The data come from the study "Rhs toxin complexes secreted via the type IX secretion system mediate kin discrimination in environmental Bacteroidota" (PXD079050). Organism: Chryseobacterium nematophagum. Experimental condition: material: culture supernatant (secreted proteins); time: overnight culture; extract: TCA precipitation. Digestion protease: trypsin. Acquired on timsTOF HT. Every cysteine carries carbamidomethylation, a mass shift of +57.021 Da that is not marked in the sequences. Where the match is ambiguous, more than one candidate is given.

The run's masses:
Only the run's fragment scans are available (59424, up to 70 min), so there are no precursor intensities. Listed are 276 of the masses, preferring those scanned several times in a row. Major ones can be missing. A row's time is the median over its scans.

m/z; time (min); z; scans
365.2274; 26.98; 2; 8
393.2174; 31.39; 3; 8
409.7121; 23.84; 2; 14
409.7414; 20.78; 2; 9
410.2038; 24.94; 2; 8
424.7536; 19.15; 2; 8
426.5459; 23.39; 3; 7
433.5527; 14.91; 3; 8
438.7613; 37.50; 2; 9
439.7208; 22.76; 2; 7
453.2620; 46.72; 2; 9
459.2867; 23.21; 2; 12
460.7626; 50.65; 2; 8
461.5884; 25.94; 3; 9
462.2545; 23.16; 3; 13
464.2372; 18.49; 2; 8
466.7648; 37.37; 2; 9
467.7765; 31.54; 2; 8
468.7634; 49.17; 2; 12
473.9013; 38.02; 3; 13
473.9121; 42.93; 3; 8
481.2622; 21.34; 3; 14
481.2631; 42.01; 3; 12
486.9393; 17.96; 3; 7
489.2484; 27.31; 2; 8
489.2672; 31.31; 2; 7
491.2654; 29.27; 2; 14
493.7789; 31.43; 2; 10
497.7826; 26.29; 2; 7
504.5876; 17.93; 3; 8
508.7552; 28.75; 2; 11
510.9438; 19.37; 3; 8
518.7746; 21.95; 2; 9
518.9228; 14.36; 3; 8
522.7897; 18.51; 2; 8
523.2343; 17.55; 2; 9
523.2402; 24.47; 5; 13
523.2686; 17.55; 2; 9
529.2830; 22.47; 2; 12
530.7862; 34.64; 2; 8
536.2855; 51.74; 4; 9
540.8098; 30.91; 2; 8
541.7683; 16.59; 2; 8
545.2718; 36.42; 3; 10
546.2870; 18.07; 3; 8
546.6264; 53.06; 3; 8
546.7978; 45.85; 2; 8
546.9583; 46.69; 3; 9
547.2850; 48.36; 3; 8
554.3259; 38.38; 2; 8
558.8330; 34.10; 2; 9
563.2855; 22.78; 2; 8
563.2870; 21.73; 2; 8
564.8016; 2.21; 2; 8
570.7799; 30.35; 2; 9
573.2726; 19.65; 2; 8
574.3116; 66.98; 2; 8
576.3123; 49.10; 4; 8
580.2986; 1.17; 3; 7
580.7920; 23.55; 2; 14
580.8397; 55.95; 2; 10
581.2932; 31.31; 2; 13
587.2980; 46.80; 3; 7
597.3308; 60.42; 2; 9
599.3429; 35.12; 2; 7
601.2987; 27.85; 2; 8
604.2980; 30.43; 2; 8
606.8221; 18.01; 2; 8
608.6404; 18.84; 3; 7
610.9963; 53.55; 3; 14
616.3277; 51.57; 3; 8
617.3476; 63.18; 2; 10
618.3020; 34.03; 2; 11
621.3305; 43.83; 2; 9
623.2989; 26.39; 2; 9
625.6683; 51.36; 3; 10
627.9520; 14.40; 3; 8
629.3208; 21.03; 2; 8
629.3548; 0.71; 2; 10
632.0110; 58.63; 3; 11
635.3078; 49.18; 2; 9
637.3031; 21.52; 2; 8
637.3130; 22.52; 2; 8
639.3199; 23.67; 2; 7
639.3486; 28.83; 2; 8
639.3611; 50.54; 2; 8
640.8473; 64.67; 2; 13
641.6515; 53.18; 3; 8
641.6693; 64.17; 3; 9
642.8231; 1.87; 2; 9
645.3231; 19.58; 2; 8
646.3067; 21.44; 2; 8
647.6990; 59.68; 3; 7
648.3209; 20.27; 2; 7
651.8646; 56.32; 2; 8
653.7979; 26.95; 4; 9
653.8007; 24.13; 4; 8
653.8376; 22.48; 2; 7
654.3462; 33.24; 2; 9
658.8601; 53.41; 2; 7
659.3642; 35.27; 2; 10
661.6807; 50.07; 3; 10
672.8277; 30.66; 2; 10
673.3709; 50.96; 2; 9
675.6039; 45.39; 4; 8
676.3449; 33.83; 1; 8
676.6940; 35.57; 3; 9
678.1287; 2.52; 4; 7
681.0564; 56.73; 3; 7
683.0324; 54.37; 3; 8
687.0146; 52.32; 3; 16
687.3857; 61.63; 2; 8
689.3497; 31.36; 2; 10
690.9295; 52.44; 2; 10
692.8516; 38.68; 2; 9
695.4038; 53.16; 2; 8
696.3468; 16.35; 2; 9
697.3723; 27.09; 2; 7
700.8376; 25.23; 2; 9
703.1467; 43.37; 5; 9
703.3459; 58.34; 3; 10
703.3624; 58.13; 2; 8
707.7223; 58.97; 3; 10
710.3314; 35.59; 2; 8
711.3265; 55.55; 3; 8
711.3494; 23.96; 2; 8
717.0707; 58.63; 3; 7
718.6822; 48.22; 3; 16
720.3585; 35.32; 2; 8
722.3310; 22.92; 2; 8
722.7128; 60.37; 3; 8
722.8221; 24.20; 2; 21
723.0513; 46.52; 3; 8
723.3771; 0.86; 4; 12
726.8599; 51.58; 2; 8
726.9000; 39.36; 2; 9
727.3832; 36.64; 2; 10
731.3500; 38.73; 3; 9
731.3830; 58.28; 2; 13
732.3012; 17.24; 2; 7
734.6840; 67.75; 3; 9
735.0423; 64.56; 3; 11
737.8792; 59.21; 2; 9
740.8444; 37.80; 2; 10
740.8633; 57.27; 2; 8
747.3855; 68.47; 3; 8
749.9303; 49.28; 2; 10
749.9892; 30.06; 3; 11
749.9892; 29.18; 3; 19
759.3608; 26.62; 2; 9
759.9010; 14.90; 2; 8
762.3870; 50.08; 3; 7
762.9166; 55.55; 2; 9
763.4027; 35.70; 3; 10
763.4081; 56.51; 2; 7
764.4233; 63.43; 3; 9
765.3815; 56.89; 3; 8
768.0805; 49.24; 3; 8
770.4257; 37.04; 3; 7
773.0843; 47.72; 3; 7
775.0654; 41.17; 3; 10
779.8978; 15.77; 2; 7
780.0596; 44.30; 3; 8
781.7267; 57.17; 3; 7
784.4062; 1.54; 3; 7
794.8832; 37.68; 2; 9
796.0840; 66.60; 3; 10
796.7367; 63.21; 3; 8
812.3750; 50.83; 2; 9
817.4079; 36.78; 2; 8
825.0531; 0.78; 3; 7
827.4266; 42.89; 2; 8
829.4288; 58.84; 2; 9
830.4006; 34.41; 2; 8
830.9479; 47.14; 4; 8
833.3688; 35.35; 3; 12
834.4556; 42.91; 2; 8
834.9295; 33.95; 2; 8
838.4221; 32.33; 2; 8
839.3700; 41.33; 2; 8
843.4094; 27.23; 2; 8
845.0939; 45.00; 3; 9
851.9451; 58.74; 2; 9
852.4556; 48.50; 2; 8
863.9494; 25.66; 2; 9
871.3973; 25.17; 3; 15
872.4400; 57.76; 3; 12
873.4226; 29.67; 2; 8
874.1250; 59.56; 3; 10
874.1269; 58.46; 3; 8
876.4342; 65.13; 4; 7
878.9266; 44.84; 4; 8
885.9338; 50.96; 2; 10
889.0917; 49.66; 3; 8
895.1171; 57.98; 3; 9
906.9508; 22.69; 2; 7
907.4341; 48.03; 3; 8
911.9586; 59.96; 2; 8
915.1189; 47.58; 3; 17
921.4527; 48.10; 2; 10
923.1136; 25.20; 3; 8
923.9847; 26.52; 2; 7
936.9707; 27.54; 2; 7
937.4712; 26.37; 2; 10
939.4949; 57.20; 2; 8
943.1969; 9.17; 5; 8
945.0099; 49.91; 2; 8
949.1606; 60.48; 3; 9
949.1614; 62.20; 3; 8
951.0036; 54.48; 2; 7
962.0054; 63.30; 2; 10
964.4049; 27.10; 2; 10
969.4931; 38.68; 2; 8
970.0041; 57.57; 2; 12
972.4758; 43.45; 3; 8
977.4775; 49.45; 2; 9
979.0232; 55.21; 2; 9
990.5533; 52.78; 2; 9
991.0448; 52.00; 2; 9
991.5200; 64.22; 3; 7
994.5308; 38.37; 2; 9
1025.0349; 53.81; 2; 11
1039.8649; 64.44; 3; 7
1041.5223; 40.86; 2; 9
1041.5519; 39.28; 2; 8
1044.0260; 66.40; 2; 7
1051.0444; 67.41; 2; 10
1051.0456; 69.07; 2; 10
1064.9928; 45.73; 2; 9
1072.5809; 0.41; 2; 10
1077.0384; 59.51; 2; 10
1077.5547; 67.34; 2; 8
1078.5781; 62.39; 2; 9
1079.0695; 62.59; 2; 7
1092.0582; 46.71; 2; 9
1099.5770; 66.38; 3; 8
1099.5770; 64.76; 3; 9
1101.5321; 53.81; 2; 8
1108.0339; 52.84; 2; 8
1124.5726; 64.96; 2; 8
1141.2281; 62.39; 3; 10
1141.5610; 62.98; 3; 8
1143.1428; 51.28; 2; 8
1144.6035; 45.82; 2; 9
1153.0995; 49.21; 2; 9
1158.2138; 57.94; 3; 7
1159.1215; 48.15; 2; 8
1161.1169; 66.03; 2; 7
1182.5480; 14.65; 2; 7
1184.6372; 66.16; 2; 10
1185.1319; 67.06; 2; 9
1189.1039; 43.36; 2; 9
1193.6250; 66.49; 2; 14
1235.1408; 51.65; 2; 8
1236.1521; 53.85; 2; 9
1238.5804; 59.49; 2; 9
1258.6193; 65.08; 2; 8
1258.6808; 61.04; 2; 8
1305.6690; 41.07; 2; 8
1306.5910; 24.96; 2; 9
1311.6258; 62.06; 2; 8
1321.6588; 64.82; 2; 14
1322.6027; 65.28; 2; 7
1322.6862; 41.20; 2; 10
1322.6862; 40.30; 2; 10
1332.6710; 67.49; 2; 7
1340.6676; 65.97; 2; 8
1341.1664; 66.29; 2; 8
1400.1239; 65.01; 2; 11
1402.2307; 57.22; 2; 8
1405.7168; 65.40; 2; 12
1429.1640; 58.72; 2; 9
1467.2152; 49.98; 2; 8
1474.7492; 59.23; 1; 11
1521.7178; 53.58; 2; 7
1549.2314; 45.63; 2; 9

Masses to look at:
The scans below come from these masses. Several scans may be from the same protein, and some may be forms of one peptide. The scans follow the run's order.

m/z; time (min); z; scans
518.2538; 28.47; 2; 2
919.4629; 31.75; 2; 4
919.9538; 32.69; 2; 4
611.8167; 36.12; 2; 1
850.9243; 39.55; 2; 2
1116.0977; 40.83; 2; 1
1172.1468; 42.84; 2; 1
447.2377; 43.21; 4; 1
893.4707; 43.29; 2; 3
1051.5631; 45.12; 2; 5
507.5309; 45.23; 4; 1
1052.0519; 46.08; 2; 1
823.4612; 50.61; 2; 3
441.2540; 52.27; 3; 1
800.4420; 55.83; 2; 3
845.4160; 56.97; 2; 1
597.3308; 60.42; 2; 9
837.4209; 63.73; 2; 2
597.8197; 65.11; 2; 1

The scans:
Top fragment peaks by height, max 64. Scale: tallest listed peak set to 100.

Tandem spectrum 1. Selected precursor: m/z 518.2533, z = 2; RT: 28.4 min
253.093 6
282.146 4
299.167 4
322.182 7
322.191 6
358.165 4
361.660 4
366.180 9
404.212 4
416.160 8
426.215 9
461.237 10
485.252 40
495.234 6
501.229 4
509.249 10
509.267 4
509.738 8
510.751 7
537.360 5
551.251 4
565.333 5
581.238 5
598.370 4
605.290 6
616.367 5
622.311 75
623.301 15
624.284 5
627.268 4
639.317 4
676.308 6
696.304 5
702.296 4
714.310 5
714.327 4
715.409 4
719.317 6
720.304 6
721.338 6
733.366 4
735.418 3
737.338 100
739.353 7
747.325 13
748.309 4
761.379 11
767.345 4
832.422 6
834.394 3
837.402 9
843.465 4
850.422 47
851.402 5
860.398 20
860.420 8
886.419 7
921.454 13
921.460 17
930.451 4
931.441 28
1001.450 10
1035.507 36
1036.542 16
Hits:
#1 NAIDHYFR [99%]
Protein: Uroporphyrinogen-III synthase (D1631_02310, A0A3M7TLA0)
Fragment matches:
ion	m/z
int(DH)	253.093
b3-NH3	282.146
b3	299.167
y2	322.191
int(IDH)	366.180
int(DHY)	416.160
y7^2	461.237
y3	485.252
parent-H2O^2	509.249
parent-NH3^2	509.738
b5	551.251
y4-NH3	605.290
y4	622.311
b6-H2O	696.304
b6	714.327
y5-H2O	719.317
y5-NH3	720.304
y5	737.338
y6-H2O	832.422
y6	850.422
y7	921.460
parent	1035.507

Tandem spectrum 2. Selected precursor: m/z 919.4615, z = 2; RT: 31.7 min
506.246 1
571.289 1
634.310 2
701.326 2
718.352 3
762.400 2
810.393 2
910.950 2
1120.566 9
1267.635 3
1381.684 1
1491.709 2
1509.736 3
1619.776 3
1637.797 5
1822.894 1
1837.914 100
Hits:
#1 SLQQNFPNFKQEETK [99%]
Protein: Uroporphyrinogen-III synthase (D1631_02310, A0A3M7TLA0)
Fragment matches:
ion	m/z
y4	506.246
b5	571.289
y5	634.310
b6-NH3	701.326
b6	718.352
y6	762.400
y13-H2O^2	810.393
parent-NH3^2	910.950
y9	1120.566
y10	1267.635
y11	1381.684
y12	1509.736
y13-H2O	1619.776
y13	1637.797
parent	1837.914

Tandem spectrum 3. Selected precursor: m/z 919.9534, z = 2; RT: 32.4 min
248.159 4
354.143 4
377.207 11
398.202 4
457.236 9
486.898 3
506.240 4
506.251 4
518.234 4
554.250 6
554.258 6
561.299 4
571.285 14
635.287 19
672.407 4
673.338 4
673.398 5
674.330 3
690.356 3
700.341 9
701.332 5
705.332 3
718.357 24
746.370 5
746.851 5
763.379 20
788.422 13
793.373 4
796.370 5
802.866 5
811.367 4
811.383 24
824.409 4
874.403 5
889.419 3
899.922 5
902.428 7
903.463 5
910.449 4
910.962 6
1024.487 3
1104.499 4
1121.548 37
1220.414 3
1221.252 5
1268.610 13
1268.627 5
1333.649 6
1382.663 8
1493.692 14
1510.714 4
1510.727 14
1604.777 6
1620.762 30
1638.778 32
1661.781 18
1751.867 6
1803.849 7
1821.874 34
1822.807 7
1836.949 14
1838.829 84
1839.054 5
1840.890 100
Relative to scan 2, this peptide measures about 0.98 Da heavier. Recurring here: scan 2's b5, b6 and y4. Shifted by that mass: that scan's y5 to 635.287, y6 to 763.379, y9 to 1121.548, y10 to 1268.610, y11 to 1382.663.
Hits:
#1 SLQQNFPNFKQ(deam)EETK [99%]
Protein: Uroporphyrinogen-III synthase (D1631_02310, A0A3M7TLA0)
Fragment matches:
ion	m/z
y2	248.159
y3	377.207
b4	457.236
y4	506.240
int(QQNF)	518.234
b5-NH3	554.258
b5	571.285
y5	635.287
a6	690.356
b6-H2O	700.341
b6-NH3	701.332
b6	718.357
y6-NH3	746.370
y12-H2O^2	746.851
y6	763.379
b13^2	796.370
y13-NH3^2	811.383
y7	910.449
parent-H2O^2	910.962
y8	1024.487
y9-NH3	1104.499
y9	1121.548
y10	1268.610
b11	1333.649
y11	1382.663
y12-NH3	1493.692
y12	1510.714
y13-H2O	1620.762
y13	1638.778
y14	1751.867

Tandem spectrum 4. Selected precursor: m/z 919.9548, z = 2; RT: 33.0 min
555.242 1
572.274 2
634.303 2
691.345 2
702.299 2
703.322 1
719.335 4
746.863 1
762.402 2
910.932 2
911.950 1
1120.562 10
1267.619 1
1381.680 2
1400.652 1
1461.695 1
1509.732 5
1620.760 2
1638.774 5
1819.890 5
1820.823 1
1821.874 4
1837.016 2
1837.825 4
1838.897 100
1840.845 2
Against scan 2, this peptide measures about 0.99 Da heavier. Recurring here: scan 2's y5, y6, y9, y10, y11 and y12. Moved by the same mass: scan 2's b5 to 572.274, b6 to 719.335, y13 to 1638.774.
Hits:
#1 SLQ(deam)QNFPNFKQEETK [95%]
Protein: Uroporphyrinogen-III synthase (D1631_02310, A0A3M7TLA0)
Fragment matches:
ion	m/z
b5-NH3	555.242
b5	572.274
y5	634.303
y11^2	691.345
b6-NH3	702.299
b6	719.335
y12-NH3^2	746.863
y6	762.402
parent-H2O^2	910.932
y9	1120.562
y10	1267.619
y11	1381.680
y12	1509.732
y13-H2O	1620.760
y13	1638.774
parent	1838.897

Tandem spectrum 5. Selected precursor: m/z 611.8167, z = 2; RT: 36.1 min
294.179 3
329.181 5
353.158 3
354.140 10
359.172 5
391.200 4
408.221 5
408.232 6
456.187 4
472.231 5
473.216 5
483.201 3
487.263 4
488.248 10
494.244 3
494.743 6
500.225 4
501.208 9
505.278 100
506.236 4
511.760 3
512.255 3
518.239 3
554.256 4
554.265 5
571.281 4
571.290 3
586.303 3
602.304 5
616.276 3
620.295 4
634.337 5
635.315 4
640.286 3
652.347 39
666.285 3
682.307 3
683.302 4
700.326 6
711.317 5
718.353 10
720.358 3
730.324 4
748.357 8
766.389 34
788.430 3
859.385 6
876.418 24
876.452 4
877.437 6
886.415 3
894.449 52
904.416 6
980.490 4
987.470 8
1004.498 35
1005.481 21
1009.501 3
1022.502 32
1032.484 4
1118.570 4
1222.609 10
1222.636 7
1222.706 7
Relative to scan 2, this peptide measures about 615.29 Da lighter. Recurring here: that scan's b5 and b6. Moved by the same mass: that scan's y9 to 505.278 (y4 here), y10 to 652.347 (y5 here), y11 to 766.389 (y6 here), y12 to 894.449 (y7 here), y13 to 1022.502 (y8 here).
Hits:
#1 SLQQNFPNFK [99%]
Protein: Uroporphyrinogen-III synthase (D1631_02310, A0A3M7TLA0)
Fragment matches:
ion	m/z
y2	294.179
b3	329.181
int(NFP)	359.172
y3-NH3	391.200
y3	408.221
int(NFPN)	473.216
y4-H2O	487.263
y4-NH3	488.248
y4	505.278
y8^2	511.760
int(QQNF)	518.239
b5-NH3	554.256
b5	571.281
y5-NH3	635.315
y5	652.347
b6	718.353
y6	766.389
y7-NH3	877.437
y7	894.449
y8-NH3	1005.481
y8	1022.502
y9-NH3	1118.570

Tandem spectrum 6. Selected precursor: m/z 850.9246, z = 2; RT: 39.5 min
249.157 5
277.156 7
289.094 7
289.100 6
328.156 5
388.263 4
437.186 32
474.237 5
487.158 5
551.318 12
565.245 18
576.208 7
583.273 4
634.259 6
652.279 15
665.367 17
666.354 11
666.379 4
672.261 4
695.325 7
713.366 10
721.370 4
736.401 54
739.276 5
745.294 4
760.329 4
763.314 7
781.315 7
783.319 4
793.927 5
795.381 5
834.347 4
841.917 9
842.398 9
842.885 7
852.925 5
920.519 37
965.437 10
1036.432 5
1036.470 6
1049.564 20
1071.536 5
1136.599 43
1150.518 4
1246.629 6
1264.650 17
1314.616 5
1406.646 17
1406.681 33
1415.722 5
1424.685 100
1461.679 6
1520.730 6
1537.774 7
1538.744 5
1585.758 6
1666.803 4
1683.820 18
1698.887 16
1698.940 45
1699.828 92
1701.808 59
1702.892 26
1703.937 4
Hits:
#1 YICQSEAIANYLQK [99%]
Protein: Uroporphyrinogen-III synthase (D1631_02310, A0A3M7TLA0)
Fragment matches:
ion	m/z
a2	249.157
b2	277.156
int(CQ)	289.100
y3	388.263
b3	437.186
y4	551.318
b4	565.245
b5-H2O	634.259
b5	652.279
y5	665.367
y6	736.401
b6-H2O	763.314
b6	781.315
b7-H2O	834.347
parent-H2O^2	841.917
parent-NH3^2	842.398
y8	920.519
b8	965.437
b9	1036.470
y9	1049.564
y10	1136.599
b10	1150.518
y11-H2O	1246.629
y11	1264.650
y12-H2O	1406.681
y12	1424.685
y13-NH3	1520.730
y13	1537.774

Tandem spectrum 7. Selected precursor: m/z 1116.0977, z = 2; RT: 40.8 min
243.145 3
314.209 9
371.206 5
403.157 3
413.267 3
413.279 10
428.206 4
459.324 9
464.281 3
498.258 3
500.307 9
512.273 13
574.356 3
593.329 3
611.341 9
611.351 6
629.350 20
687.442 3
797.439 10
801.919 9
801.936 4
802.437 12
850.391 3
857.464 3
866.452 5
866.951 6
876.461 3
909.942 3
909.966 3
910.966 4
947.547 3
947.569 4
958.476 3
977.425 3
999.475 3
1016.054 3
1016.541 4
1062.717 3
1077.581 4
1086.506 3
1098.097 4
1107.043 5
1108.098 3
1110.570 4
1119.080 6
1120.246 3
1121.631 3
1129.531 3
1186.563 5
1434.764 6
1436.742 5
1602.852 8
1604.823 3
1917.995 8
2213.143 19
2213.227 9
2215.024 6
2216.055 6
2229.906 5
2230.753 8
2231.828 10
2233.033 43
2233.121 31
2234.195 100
Hits:
#1 SILVSQ(deam)PAPSESSPYLDIAKK [99%]
Protein: Uroporphyrinogen-III synthase (D1631_02310, A0A3M7TLA0)
Fragment matches:
ion	m/z
b3	314.209
b4	413.279
y4	459.324
b5	500.307
y5	574.356
b6-H2O	611.341
b6	629.350
y6	687.442
b8	797.439
y15^2	801.919
y16^2	866.452
y16^2 iso1	866.951
y17^2	909.966
y8	947.547
y19^2	1016.054
b11	1110.570
y10	1121.631
y13	1434.764
y15	1602.852
y18	1917.995

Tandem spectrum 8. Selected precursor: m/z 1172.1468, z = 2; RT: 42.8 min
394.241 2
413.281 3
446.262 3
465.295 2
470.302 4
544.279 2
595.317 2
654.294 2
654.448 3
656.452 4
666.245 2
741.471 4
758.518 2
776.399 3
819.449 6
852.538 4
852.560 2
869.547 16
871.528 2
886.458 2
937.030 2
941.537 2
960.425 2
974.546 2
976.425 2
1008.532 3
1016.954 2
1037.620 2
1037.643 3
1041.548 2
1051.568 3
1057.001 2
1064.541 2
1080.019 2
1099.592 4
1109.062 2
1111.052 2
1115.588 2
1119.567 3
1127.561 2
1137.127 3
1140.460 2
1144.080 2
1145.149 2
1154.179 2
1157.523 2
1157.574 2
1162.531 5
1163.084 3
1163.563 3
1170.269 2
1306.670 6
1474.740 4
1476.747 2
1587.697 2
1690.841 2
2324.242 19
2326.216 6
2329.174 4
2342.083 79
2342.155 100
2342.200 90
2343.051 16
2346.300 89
Hits:
#1 IKSILVSQPAPSESSPYLDIAK [90%]
Protein: Uroporphyrinogen-III synthase (D1631_02310, A0A3M7TLA0)
Fragment matches:
ion	m/z
y4	446.262
b6	654.448
y7	819.449
b8	869.547
y17-NH3^2	886.458
b10	1037.643
y20^2	1051.568
y21^2	1115.588
y12	1306.670
y14	1474.740

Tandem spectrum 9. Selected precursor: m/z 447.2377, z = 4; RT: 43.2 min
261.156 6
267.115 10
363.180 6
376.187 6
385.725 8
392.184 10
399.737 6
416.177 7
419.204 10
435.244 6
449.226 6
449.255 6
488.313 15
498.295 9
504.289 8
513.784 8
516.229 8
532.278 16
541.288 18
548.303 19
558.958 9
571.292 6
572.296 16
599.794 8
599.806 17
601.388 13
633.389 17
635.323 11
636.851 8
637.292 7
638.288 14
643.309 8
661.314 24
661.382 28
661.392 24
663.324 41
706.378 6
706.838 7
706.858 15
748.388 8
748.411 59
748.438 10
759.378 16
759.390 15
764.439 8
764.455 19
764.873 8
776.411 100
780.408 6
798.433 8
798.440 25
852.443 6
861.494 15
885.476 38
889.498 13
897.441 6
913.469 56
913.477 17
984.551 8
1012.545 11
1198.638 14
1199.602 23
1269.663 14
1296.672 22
Hits:
#1 IDFRPFIHVEGVDNK [99%]
Protein: Uroporphyrinogen-III synthase (D1631_02310, A0A3M7TLA0)
Fragment matches:
ion	m/z
y2	261.156
b3	376.187
int(DFR)	419.204
y8^2	449.226
b8^2	513.784
int(FRPF)	548.303
y6-H2O	643.309
y6	661.314
a6	748.411
b6-NH3	759.378
b6	776.411
a7	861.494
b7	889.498
y8	897.441

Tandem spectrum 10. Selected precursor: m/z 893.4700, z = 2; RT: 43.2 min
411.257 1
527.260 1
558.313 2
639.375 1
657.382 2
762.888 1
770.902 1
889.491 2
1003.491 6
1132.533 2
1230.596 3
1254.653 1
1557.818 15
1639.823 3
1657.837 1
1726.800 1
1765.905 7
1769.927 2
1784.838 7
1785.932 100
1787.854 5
Hits:
#1 IDFRPFIHVEGVDNK [90%]
Protein: Uroporphyrinogen-III synthase (D1631_02310, A0A3M7TLA0)
Fragment matches:
ion	m/z
y13-NH3^2	770.902
b7	889.491
b10	1254.653
y13	1557.818
b14	1639.823
parent	1785.932

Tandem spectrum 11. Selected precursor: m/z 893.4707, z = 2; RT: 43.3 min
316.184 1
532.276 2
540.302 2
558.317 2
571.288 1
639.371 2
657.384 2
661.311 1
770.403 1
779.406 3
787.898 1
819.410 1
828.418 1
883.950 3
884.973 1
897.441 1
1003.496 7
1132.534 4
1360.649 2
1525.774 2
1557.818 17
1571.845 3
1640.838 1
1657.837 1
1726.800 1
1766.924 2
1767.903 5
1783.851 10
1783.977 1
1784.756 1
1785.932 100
Hits:
#1 IDFRPFIHVEGVDNK [90%]
Protein: Uroporphyrinogen-III synthase (D1631_02310, A0A3M7TLA0)
Fragment matches:
ion	m/z
y5	532.276
y6	661.311
y13-H2O^2	770.403
y13^2	779.406
y14-NH3^2	828.418
y8	897.441
b13	1525.774
y13	1557.818
parent	1785.932

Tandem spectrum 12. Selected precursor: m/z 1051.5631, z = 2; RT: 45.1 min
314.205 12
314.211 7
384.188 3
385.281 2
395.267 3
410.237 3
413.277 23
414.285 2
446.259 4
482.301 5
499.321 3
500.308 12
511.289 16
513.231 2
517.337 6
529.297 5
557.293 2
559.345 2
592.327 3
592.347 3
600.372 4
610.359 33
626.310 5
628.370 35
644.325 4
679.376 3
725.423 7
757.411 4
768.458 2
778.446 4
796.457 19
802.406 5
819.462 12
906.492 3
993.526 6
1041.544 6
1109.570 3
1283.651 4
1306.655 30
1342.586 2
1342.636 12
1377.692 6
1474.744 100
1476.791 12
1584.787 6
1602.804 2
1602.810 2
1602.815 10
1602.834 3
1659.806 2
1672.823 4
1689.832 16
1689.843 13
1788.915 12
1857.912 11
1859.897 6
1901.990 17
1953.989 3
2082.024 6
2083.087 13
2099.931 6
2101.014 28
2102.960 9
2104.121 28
Compared with scan 8, the neutral mass is about 241.17 Da lighter. The peaks in common include that scan's y4, y7, y12 and y14. Shifted by that mass: that scan's b6 to 413.277 (b4 here), b8 to 628.370 (b6 here), b10 to 796.457 (b8 here).
Hits:
#1 SILVSQPAPSESSPYLDIAK [99%]
Protein: Uroporphyrinogen-III synthase (D1631_02310, A0A3M7TLA0)
Fragment matches:
ion	m/z
b3	314.205
int(SQPA)	384.188
a4	385.281
b4-H2O	395.267
b4	413.277
y4	446.259
b5-H2O	482.301
b5	500.308
y5	559.345
a6	600.372
b6-H2O	610.359
b6	628.370
b7	725.423
a8	768.458
b8-H2O	778.446
b8	796.457
y7	819.462
y8	906.492
y9	993.526
b13	1283.651
y12	1306.655
y13	1377.692
y14	1474.744
y15-H2O	1584.787
y15	1602.804
y16-NH3	1672.823
y16	1689.832
y17	1788.915
y18	1901.990
Probable second peptide in the scan: SGIGEISIPENEPGSSIMPGK/2 at m/z 1050.02, with b6 557.293, b7 644.325, b8 757.411, y13 1342.636

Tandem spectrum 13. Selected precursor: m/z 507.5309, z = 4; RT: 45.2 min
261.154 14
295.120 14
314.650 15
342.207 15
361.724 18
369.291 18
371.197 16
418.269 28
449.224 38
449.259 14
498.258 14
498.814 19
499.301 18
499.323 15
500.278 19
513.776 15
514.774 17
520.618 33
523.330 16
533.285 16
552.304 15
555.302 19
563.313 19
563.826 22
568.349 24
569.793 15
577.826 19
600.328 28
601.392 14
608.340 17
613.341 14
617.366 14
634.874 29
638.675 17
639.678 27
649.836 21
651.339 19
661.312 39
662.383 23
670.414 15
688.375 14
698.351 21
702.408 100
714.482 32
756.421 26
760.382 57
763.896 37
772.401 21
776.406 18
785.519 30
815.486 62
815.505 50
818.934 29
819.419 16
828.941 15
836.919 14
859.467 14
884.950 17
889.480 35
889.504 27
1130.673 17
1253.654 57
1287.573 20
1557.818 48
Compared with scan 9, this peptide measures about 241.17 Da heavier. Recurring here: that scan's y2, y6 and y8^2. Moved by the same mass: that scan's b3 to 617.366 (b5 here), b7 to 1130.673 (b9 here).
Hits:
#1 IKIDFRPFIHVEGVDNK [99%]
Protein: Uroporphyrinogen-III synthase (D1631_02310, A0A3M7TLA0)
Fragment matches:
ion	m/z
y2	261.154
y8^2	449.224
b5-NH3	600.328
b5	617.366
y16^3	638.675
y6	661.312
y7	760.382
y14^2	836.919
y15-NH3^2	884.950
b9	1130.673
y13	1557.818

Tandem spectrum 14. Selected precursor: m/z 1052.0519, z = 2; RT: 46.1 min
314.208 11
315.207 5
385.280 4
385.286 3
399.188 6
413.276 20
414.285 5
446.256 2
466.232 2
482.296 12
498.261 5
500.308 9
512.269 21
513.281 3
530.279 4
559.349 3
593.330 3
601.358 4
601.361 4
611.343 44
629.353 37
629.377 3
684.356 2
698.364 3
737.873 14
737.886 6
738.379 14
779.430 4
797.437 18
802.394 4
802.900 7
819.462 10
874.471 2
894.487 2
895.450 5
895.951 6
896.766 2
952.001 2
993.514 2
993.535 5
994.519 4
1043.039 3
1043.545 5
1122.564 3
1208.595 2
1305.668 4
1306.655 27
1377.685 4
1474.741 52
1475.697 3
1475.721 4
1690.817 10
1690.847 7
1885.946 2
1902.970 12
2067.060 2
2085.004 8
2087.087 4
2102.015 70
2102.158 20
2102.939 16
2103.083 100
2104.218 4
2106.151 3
Compared with scan 12, this peptide measures about 0.98 Da heavier. Shared peaks include scan 12's b5, y4, y5, y7, y9, y12, y13 and y14. Shifted by that mass: scan 12's b6 to 629.353, b8 to 797.437, y16 to 1690.817, y18 to 1902.970.
Hits:
#1 SILVSQ(deam)PAPSESSPYLDIAK [99%]
Protein: Uroporphyrinogen-III synthase (D1631_02310, A0A3M7TLA0)
Fragment matches:
ion	m/z
b3	314.208
a4	385.280
b4	413.276
y4	446.256
b5-H2O	482.296
b5	500.308
y5	559.349
a6	601.358
b6-H2O	611.343
b6	629.353
y14^2	737.873
y14^2 iso1	738.379
b8-H2O	779.430
b8	797.437
y15^2	802.394
y15^2 iso1	802.900
y7	819.462
b9	894.487
y17^2	895.450
y17^2 iso1	895.951
y18^2	952.001
y9	993.535
parent-H2O^2	1043.039
parent-NH3^2	1043.545
y10	1122.564
y12	1306.655
y13	1377.685
y14	1474.741
y16	1690.817
b18	1885.946
y18	1902.970
parent	2103.083

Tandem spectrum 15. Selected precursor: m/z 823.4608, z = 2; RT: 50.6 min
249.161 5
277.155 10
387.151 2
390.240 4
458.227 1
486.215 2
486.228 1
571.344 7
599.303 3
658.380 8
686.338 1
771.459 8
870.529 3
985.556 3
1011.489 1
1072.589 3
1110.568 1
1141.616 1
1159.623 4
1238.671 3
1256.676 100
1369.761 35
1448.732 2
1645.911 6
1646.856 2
Hits:
#1 YLLPSSDVLSPDIVK [99%]
Protein: Uroporphyrinogen-III synthase (D1631_02310, A0A3M7TLA0)
Fragment matches:
ion	m/z
a2	249.161
b2	277.155
int(PSSD)	387.151
b3	390.240
y5	571.344
int(PSSDVL)	599.303
y6	658.380
y7	771.459
y8	870.529
y9	985.556
y10	1072.589
y11-H2O	1141.616
y11	1159.623
y12-H2O	1238.671
y12	1256.676
y13	1369.761
parent	1645.911

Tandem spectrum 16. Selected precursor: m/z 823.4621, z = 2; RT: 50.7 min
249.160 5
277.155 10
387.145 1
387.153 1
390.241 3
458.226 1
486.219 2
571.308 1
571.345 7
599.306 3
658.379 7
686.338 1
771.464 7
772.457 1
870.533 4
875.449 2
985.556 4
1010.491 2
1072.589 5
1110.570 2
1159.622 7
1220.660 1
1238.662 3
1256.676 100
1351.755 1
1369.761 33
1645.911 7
Same precursor as scan 15 and at about the same time. Shared peaks include that scan's y6, y7, y8, y9, y10, y11, y12 and y13.
Hits:
#1 YLLPSSDVLSPDIVK [99%]
Protein: Uroporphyrinogen-III synthase (D1631_02310, A0A3M7TLA0)
Fragment matches:
ion	m/z
a2	249.160
b2	277.155
int(PSSD)	387.153
b3	390.241
int(PSSDV)	486.219
y11-H2O^2	571.308
y5	571.345
int(PSSDVL)	599.306
y6	658.379
y7	771.464
y8	870.533
b8	875.449
y9	985.556
y10	1072.589
y11	1159.622
y12-H2O	1238.662
y12	1256.676
y13-H2O	1351.755
y13	1369.761
parent	1645.911

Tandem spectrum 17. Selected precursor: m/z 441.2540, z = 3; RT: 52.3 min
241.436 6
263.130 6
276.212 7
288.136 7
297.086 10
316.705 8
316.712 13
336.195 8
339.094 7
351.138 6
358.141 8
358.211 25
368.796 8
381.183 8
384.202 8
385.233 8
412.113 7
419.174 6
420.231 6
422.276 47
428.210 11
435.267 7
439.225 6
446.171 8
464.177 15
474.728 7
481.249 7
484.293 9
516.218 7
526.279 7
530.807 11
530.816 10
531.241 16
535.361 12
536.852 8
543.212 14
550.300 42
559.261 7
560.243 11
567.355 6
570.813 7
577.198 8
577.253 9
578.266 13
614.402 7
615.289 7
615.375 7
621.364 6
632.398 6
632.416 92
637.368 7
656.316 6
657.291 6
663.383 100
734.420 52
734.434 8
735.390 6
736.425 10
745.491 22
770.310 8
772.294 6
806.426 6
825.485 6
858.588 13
Hits:
#1 NFSDLLPLFKK [99%]
Protein: Uroporphyrinogen-III synthase (D1631_02310, A0A3M7TLA0)
Fragment matches:
ion	m/z
y5^2	316.712
int(PLF)	358.211
y3	422.276
b4-H2O	446.171
b4	464.177
y9^2	530.816
y4	535.361
b5-H2O	559.261
b5-NH3	560.243
b5	577.253
y5-NH3	615.375
y5	632.416
y6	745.491
y7	858.588

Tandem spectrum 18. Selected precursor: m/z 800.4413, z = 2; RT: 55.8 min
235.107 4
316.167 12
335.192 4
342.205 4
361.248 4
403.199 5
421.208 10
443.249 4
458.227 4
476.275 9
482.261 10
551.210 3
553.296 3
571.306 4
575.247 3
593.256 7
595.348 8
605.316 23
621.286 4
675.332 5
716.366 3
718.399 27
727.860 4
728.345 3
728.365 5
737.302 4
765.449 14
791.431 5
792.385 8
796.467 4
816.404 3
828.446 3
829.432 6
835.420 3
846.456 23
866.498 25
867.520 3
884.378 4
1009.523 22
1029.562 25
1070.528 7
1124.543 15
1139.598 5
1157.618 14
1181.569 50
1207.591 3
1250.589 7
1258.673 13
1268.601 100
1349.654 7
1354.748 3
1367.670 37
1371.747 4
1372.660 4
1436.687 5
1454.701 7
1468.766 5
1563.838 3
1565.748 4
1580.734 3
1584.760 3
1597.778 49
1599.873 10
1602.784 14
Hits:
#1 IDLTQYTGIIFTSK [99%]
Protein: Uroporphyrinogen-III synthase (D1631_02310, A0A3M7TLA0)
Fragment matches:
ion	m/z
y3	335.192
b3	342.205
b4	443.249
int(DLTQ)	458.227
y4	482.261
b5-H2O	553.296
b5	571.306
y5	595.348
b6-H2O	716.366
y7	765.449
parent-H2O^2	791.431
b7	835.420
y8	866.498
y9	1029.562
y10-H2O	1139.598
y10	1157.618
y11	1258.673
y12	1371.747
y13-H2O	1468.766
parent	1599.873

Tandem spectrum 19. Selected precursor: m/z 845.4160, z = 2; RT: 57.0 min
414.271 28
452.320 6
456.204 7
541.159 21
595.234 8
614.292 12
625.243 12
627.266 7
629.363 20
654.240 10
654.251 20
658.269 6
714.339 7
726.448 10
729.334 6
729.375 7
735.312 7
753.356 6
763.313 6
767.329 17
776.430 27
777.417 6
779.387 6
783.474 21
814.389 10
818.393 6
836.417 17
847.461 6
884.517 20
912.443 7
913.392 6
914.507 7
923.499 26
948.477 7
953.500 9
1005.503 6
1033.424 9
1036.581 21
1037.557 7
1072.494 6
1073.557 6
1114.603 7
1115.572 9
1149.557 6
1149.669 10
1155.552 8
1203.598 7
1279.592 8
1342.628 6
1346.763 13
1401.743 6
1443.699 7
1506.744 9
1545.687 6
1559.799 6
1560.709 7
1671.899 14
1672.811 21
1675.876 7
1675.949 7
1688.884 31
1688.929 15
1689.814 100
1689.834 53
Hits:
#1 DYDM(ox)LIFFSPQGIK [90%]
Protein: Uroporphyrinogen-III synthase (D1631_02310, A0A3M7TLA0)
Fragment matches:
ion	m/z
b4	541.159
y6	629.363
b5	654.240
b6	767.329
y7	776.430
y13-NH3^2	779.387
parent-H2O^2	836.417
y8	923.499
y9	1036.581
y10	1149.669
parent	1689.814

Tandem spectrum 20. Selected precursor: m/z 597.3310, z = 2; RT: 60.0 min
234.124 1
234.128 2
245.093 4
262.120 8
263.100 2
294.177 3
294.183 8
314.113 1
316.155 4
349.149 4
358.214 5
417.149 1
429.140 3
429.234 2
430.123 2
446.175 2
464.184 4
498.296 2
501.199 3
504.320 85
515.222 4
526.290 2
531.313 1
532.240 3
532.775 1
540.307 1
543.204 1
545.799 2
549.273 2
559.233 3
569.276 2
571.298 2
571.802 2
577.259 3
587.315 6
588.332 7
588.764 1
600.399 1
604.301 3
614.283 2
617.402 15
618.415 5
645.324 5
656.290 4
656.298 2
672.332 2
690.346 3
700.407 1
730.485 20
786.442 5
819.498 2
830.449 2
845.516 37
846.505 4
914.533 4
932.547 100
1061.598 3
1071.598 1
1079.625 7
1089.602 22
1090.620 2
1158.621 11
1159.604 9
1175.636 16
Compared with scan 17, the neutral mass is about 128.09 Da lighter. Shared peaks include scan 17's b4 and b5. Moved by the same mass: scan 17's y3 to 294.183 (y2 here), y5 to 504.320 (y4 here), y6 to 617.402 (y5 here), y7 to 730.485 (y6 here).
Hits:
#1 NFSDLLPLFK [99%]
Protein: Uroporphyrinogen-III synthase (D1631_02310, A0A3M7TLA0)
Fragment matches:
ion	m/z
a2	234.124
b2-NH3	245.093
b2	262.120
y2	294.183
b3	349.149
int(PLF)	358.214
int(SDLL)	429.234
b4-H2O	446.175
b4	464.184
y4	504.320
y9-H2O^2	531.313
y9^2	540.307
b5	577.259
parent-H2O^2	588.332
y5	617.402
b6-H2O	672.332
b6	690.346
y6	730.485
y7	845.516
y8-H2O	914.533
y8	932.547
y9-H2O	1061.598
y9	1079.625

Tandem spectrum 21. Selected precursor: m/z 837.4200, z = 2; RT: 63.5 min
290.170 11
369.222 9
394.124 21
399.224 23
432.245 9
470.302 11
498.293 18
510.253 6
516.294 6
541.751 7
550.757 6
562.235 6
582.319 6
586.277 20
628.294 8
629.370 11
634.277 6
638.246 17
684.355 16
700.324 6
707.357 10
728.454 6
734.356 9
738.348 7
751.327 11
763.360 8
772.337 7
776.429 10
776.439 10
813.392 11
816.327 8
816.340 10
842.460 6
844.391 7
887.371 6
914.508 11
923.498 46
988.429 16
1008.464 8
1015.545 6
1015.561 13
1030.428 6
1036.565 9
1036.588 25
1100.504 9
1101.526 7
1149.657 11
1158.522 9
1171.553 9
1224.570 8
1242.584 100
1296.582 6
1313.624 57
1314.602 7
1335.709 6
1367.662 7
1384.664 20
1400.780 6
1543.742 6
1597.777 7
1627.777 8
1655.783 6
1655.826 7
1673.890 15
Against scan 19, this peptide measures about 15.99 Da lighter. Recurring here: that scan's y6, y7, y8, y9 and y10. Moved by the same mass: that scan's b5 to 638.246, b6 to 751.327.
Hits:
#1 DYDMLIFFSPQGIK [90%]
Protein: Uroporphyrinogen-III synthase (D1631_02310, A0A3M7TLA0)
Fragment matches:
ion	m/z
b3	394.124
y6	629.370
b5	638.246
b6	751.327
y7	776.429
y8	923.498
y9	1036.588
y10	1149.657

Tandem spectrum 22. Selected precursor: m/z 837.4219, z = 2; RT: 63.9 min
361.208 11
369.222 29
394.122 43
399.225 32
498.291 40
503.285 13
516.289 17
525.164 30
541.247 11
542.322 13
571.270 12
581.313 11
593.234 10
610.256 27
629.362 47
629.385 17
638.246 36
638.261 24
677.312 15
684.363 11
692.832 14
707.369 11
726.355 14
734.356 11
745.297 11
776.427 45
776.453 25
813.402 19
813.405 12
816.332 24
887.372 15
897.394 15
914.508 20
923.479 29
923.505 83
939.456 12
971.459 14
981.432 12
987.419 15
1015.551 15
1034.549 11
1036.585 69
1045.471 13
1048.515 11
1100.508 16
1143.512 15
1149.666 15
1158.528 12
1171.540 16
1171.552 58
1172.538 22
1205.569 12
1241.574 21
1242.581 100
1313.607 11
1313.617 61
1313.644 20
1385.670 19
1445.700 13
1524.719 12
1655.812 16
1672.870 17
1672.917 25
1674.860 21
The same precursor as scan 21 and at about the same time. Recurring here: that scan's b3, b5, y6, y7, y8, y9 and y10.
Hits:
#1 DYDMLIFFSPQGIK [99%]
Protein: Uroporphyrinogen-III synthase (D1631_02310, A0A3M7TLA0)
Fragment matches:
ion	m/z
b3	394.122
b4	525.164
y5	542.322
a5	610.256
y6	629.362
b5	638.246
y7	776.427
y8	923.505
y9	1036.585
b8	1045.471
y10	1149.666

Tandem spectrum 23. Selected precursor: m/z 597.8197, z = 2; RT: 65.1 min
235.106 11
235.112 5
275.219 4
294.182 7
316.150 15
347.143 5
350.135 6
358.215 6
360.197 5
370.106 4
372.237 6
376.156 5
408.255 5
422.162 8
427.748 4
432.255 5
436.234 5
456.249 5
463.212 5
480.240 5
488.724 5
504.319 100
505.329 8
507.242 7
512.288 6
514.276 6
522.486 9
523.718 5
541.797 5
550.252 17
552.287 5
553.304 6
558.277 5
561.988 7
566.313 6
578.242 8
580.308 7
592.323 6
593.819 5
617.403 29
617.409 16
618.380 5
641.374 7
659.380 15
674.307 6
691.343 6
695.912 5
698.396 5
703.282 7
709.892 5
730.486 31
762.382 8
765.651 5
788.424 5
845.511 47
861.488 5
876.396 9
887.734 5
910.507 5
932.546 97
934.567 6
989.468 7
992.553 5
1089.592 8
Relative to scan 20, this peptide measures about 0.98 Da heavier. Shared peaks include that scan's y2, y4, y5, y6, y7 and y8. Moved by the same mass: scan 20's b3 to 350.135, b5 to 578.242.
Hits:
#1 N(deam)FSDLLPLFK [85%]
Protein: Uroporphyrinogen-III synthase (D1631_02310, A0A3M7TLA0)
Fragment matches:
ion	m/z
a2	235.106
y2	294.182
int(SDL)	316.150
b3	350.135
int(PLF)	358.215
y4	504.319
a5	550.252
b5	578.242
y5	617.403
b6-NH3	674.307
y6	730.486
y7	845.511
y8	932.546

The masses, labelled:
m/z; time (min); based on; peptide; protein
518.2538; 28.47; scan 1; NAIDHYFR; Uroporphyrinogen-III synthase (A0A3M7TLA0)
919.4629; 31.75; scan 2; SLQQNFPNFKQEETK; Uroporphyrinogen-III synthase (A0A3M7TLA0)
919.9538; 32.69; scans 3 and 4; SLQQNFPNFKQ(deam)EETK; Uroporphyrinogen-III synthase (A0A3M7TLA0)
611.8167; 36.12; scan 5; SLQQNFPNFK; Uroporphyrinogen-III synthase (A0A3M7TLA0)
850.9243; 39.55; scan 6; YICQSEAIANYLQK; Uroporphyrinogen-III synthase (A0A3M7TLA0)
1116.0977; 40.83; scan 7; SILVSQ(deam)PAPSESSPYLDIAKK; Uroporphyrinogen-III synthase (A0A3M7TLA0)
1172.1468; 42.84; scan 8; IKSILVSQPAPSESSPYLDIAK; Uroporphyrinogen-III synthase (A0A3M7TLA0)
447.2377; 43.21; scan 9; IDFRPFIHVEGVDNK; Uroporphyrinogen-III synthase (A0A3M7TLA0)
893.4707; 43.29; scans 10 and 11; IDFRPFIHVEGVDNK; Uroporphyrinogen-III synthase (A0A3M7TLA0)
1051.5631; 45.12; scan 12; SILVSQPAPSESSPYLDIAK; Uroporphyrinogen-III synthase (A0A3M7TLA0)
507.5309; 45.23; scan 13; IKIDFRPFIHVEGVDNK; Uroporphyrinogen-III synthase (A0A3M7TLA0)
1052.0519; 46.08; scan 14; SILVSQ(deam)PAPSESSPYLDIAK; Uroporphyrinogen-III synthase (A0A3M7TLA0)
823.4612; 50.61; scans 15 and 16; YLLPSSDVLSPDIVK; Uroporphyrinogen-III synthase (A0A3M7TLA0)
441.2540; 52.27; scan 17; NFSDLLPLFKK; Uroporphyrinogen-III synthase (A0A3M7TLA0)
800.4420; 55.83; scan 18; IDLTQYTGIIFTSK; Uroporphyrinogen-III synthase (A0A3M7TLA0)
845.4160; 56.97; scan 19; DYDM(ox)LIFFSPQGIK; Uroporphyrinogen-III synthase (A0A3M7TLA0)
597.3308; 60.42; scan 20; NFSDLLPLFK; Uroporphyrinogen-III synthase (A0A3M7TLA0)
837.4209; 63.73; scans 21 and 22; DYDMLIFFSPQGIK; Uroporphyrinogen-III synthase (A0A3M7TLA0)
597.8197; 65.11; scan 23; N(deam)FSDLLPLFK; Uroporphyrinogen-III synthase (A0A3M7TLA0)

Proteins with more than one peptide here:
- Scans 1, 2, 3, 4, 5, 6, 7, 8, 9, 10, 11, 12, 13, 14, 15, 16, 17, 18, 19, 20, 21, 22 and 23: 14 peptides of Uroporphyrinogen-III synthase (D1631_02310, A0A3M7TLA0). These scans cover residues 3-25, 28-44, 51-72, 87-100, 115-125, 131-145 and 174-202 of its 246 residues.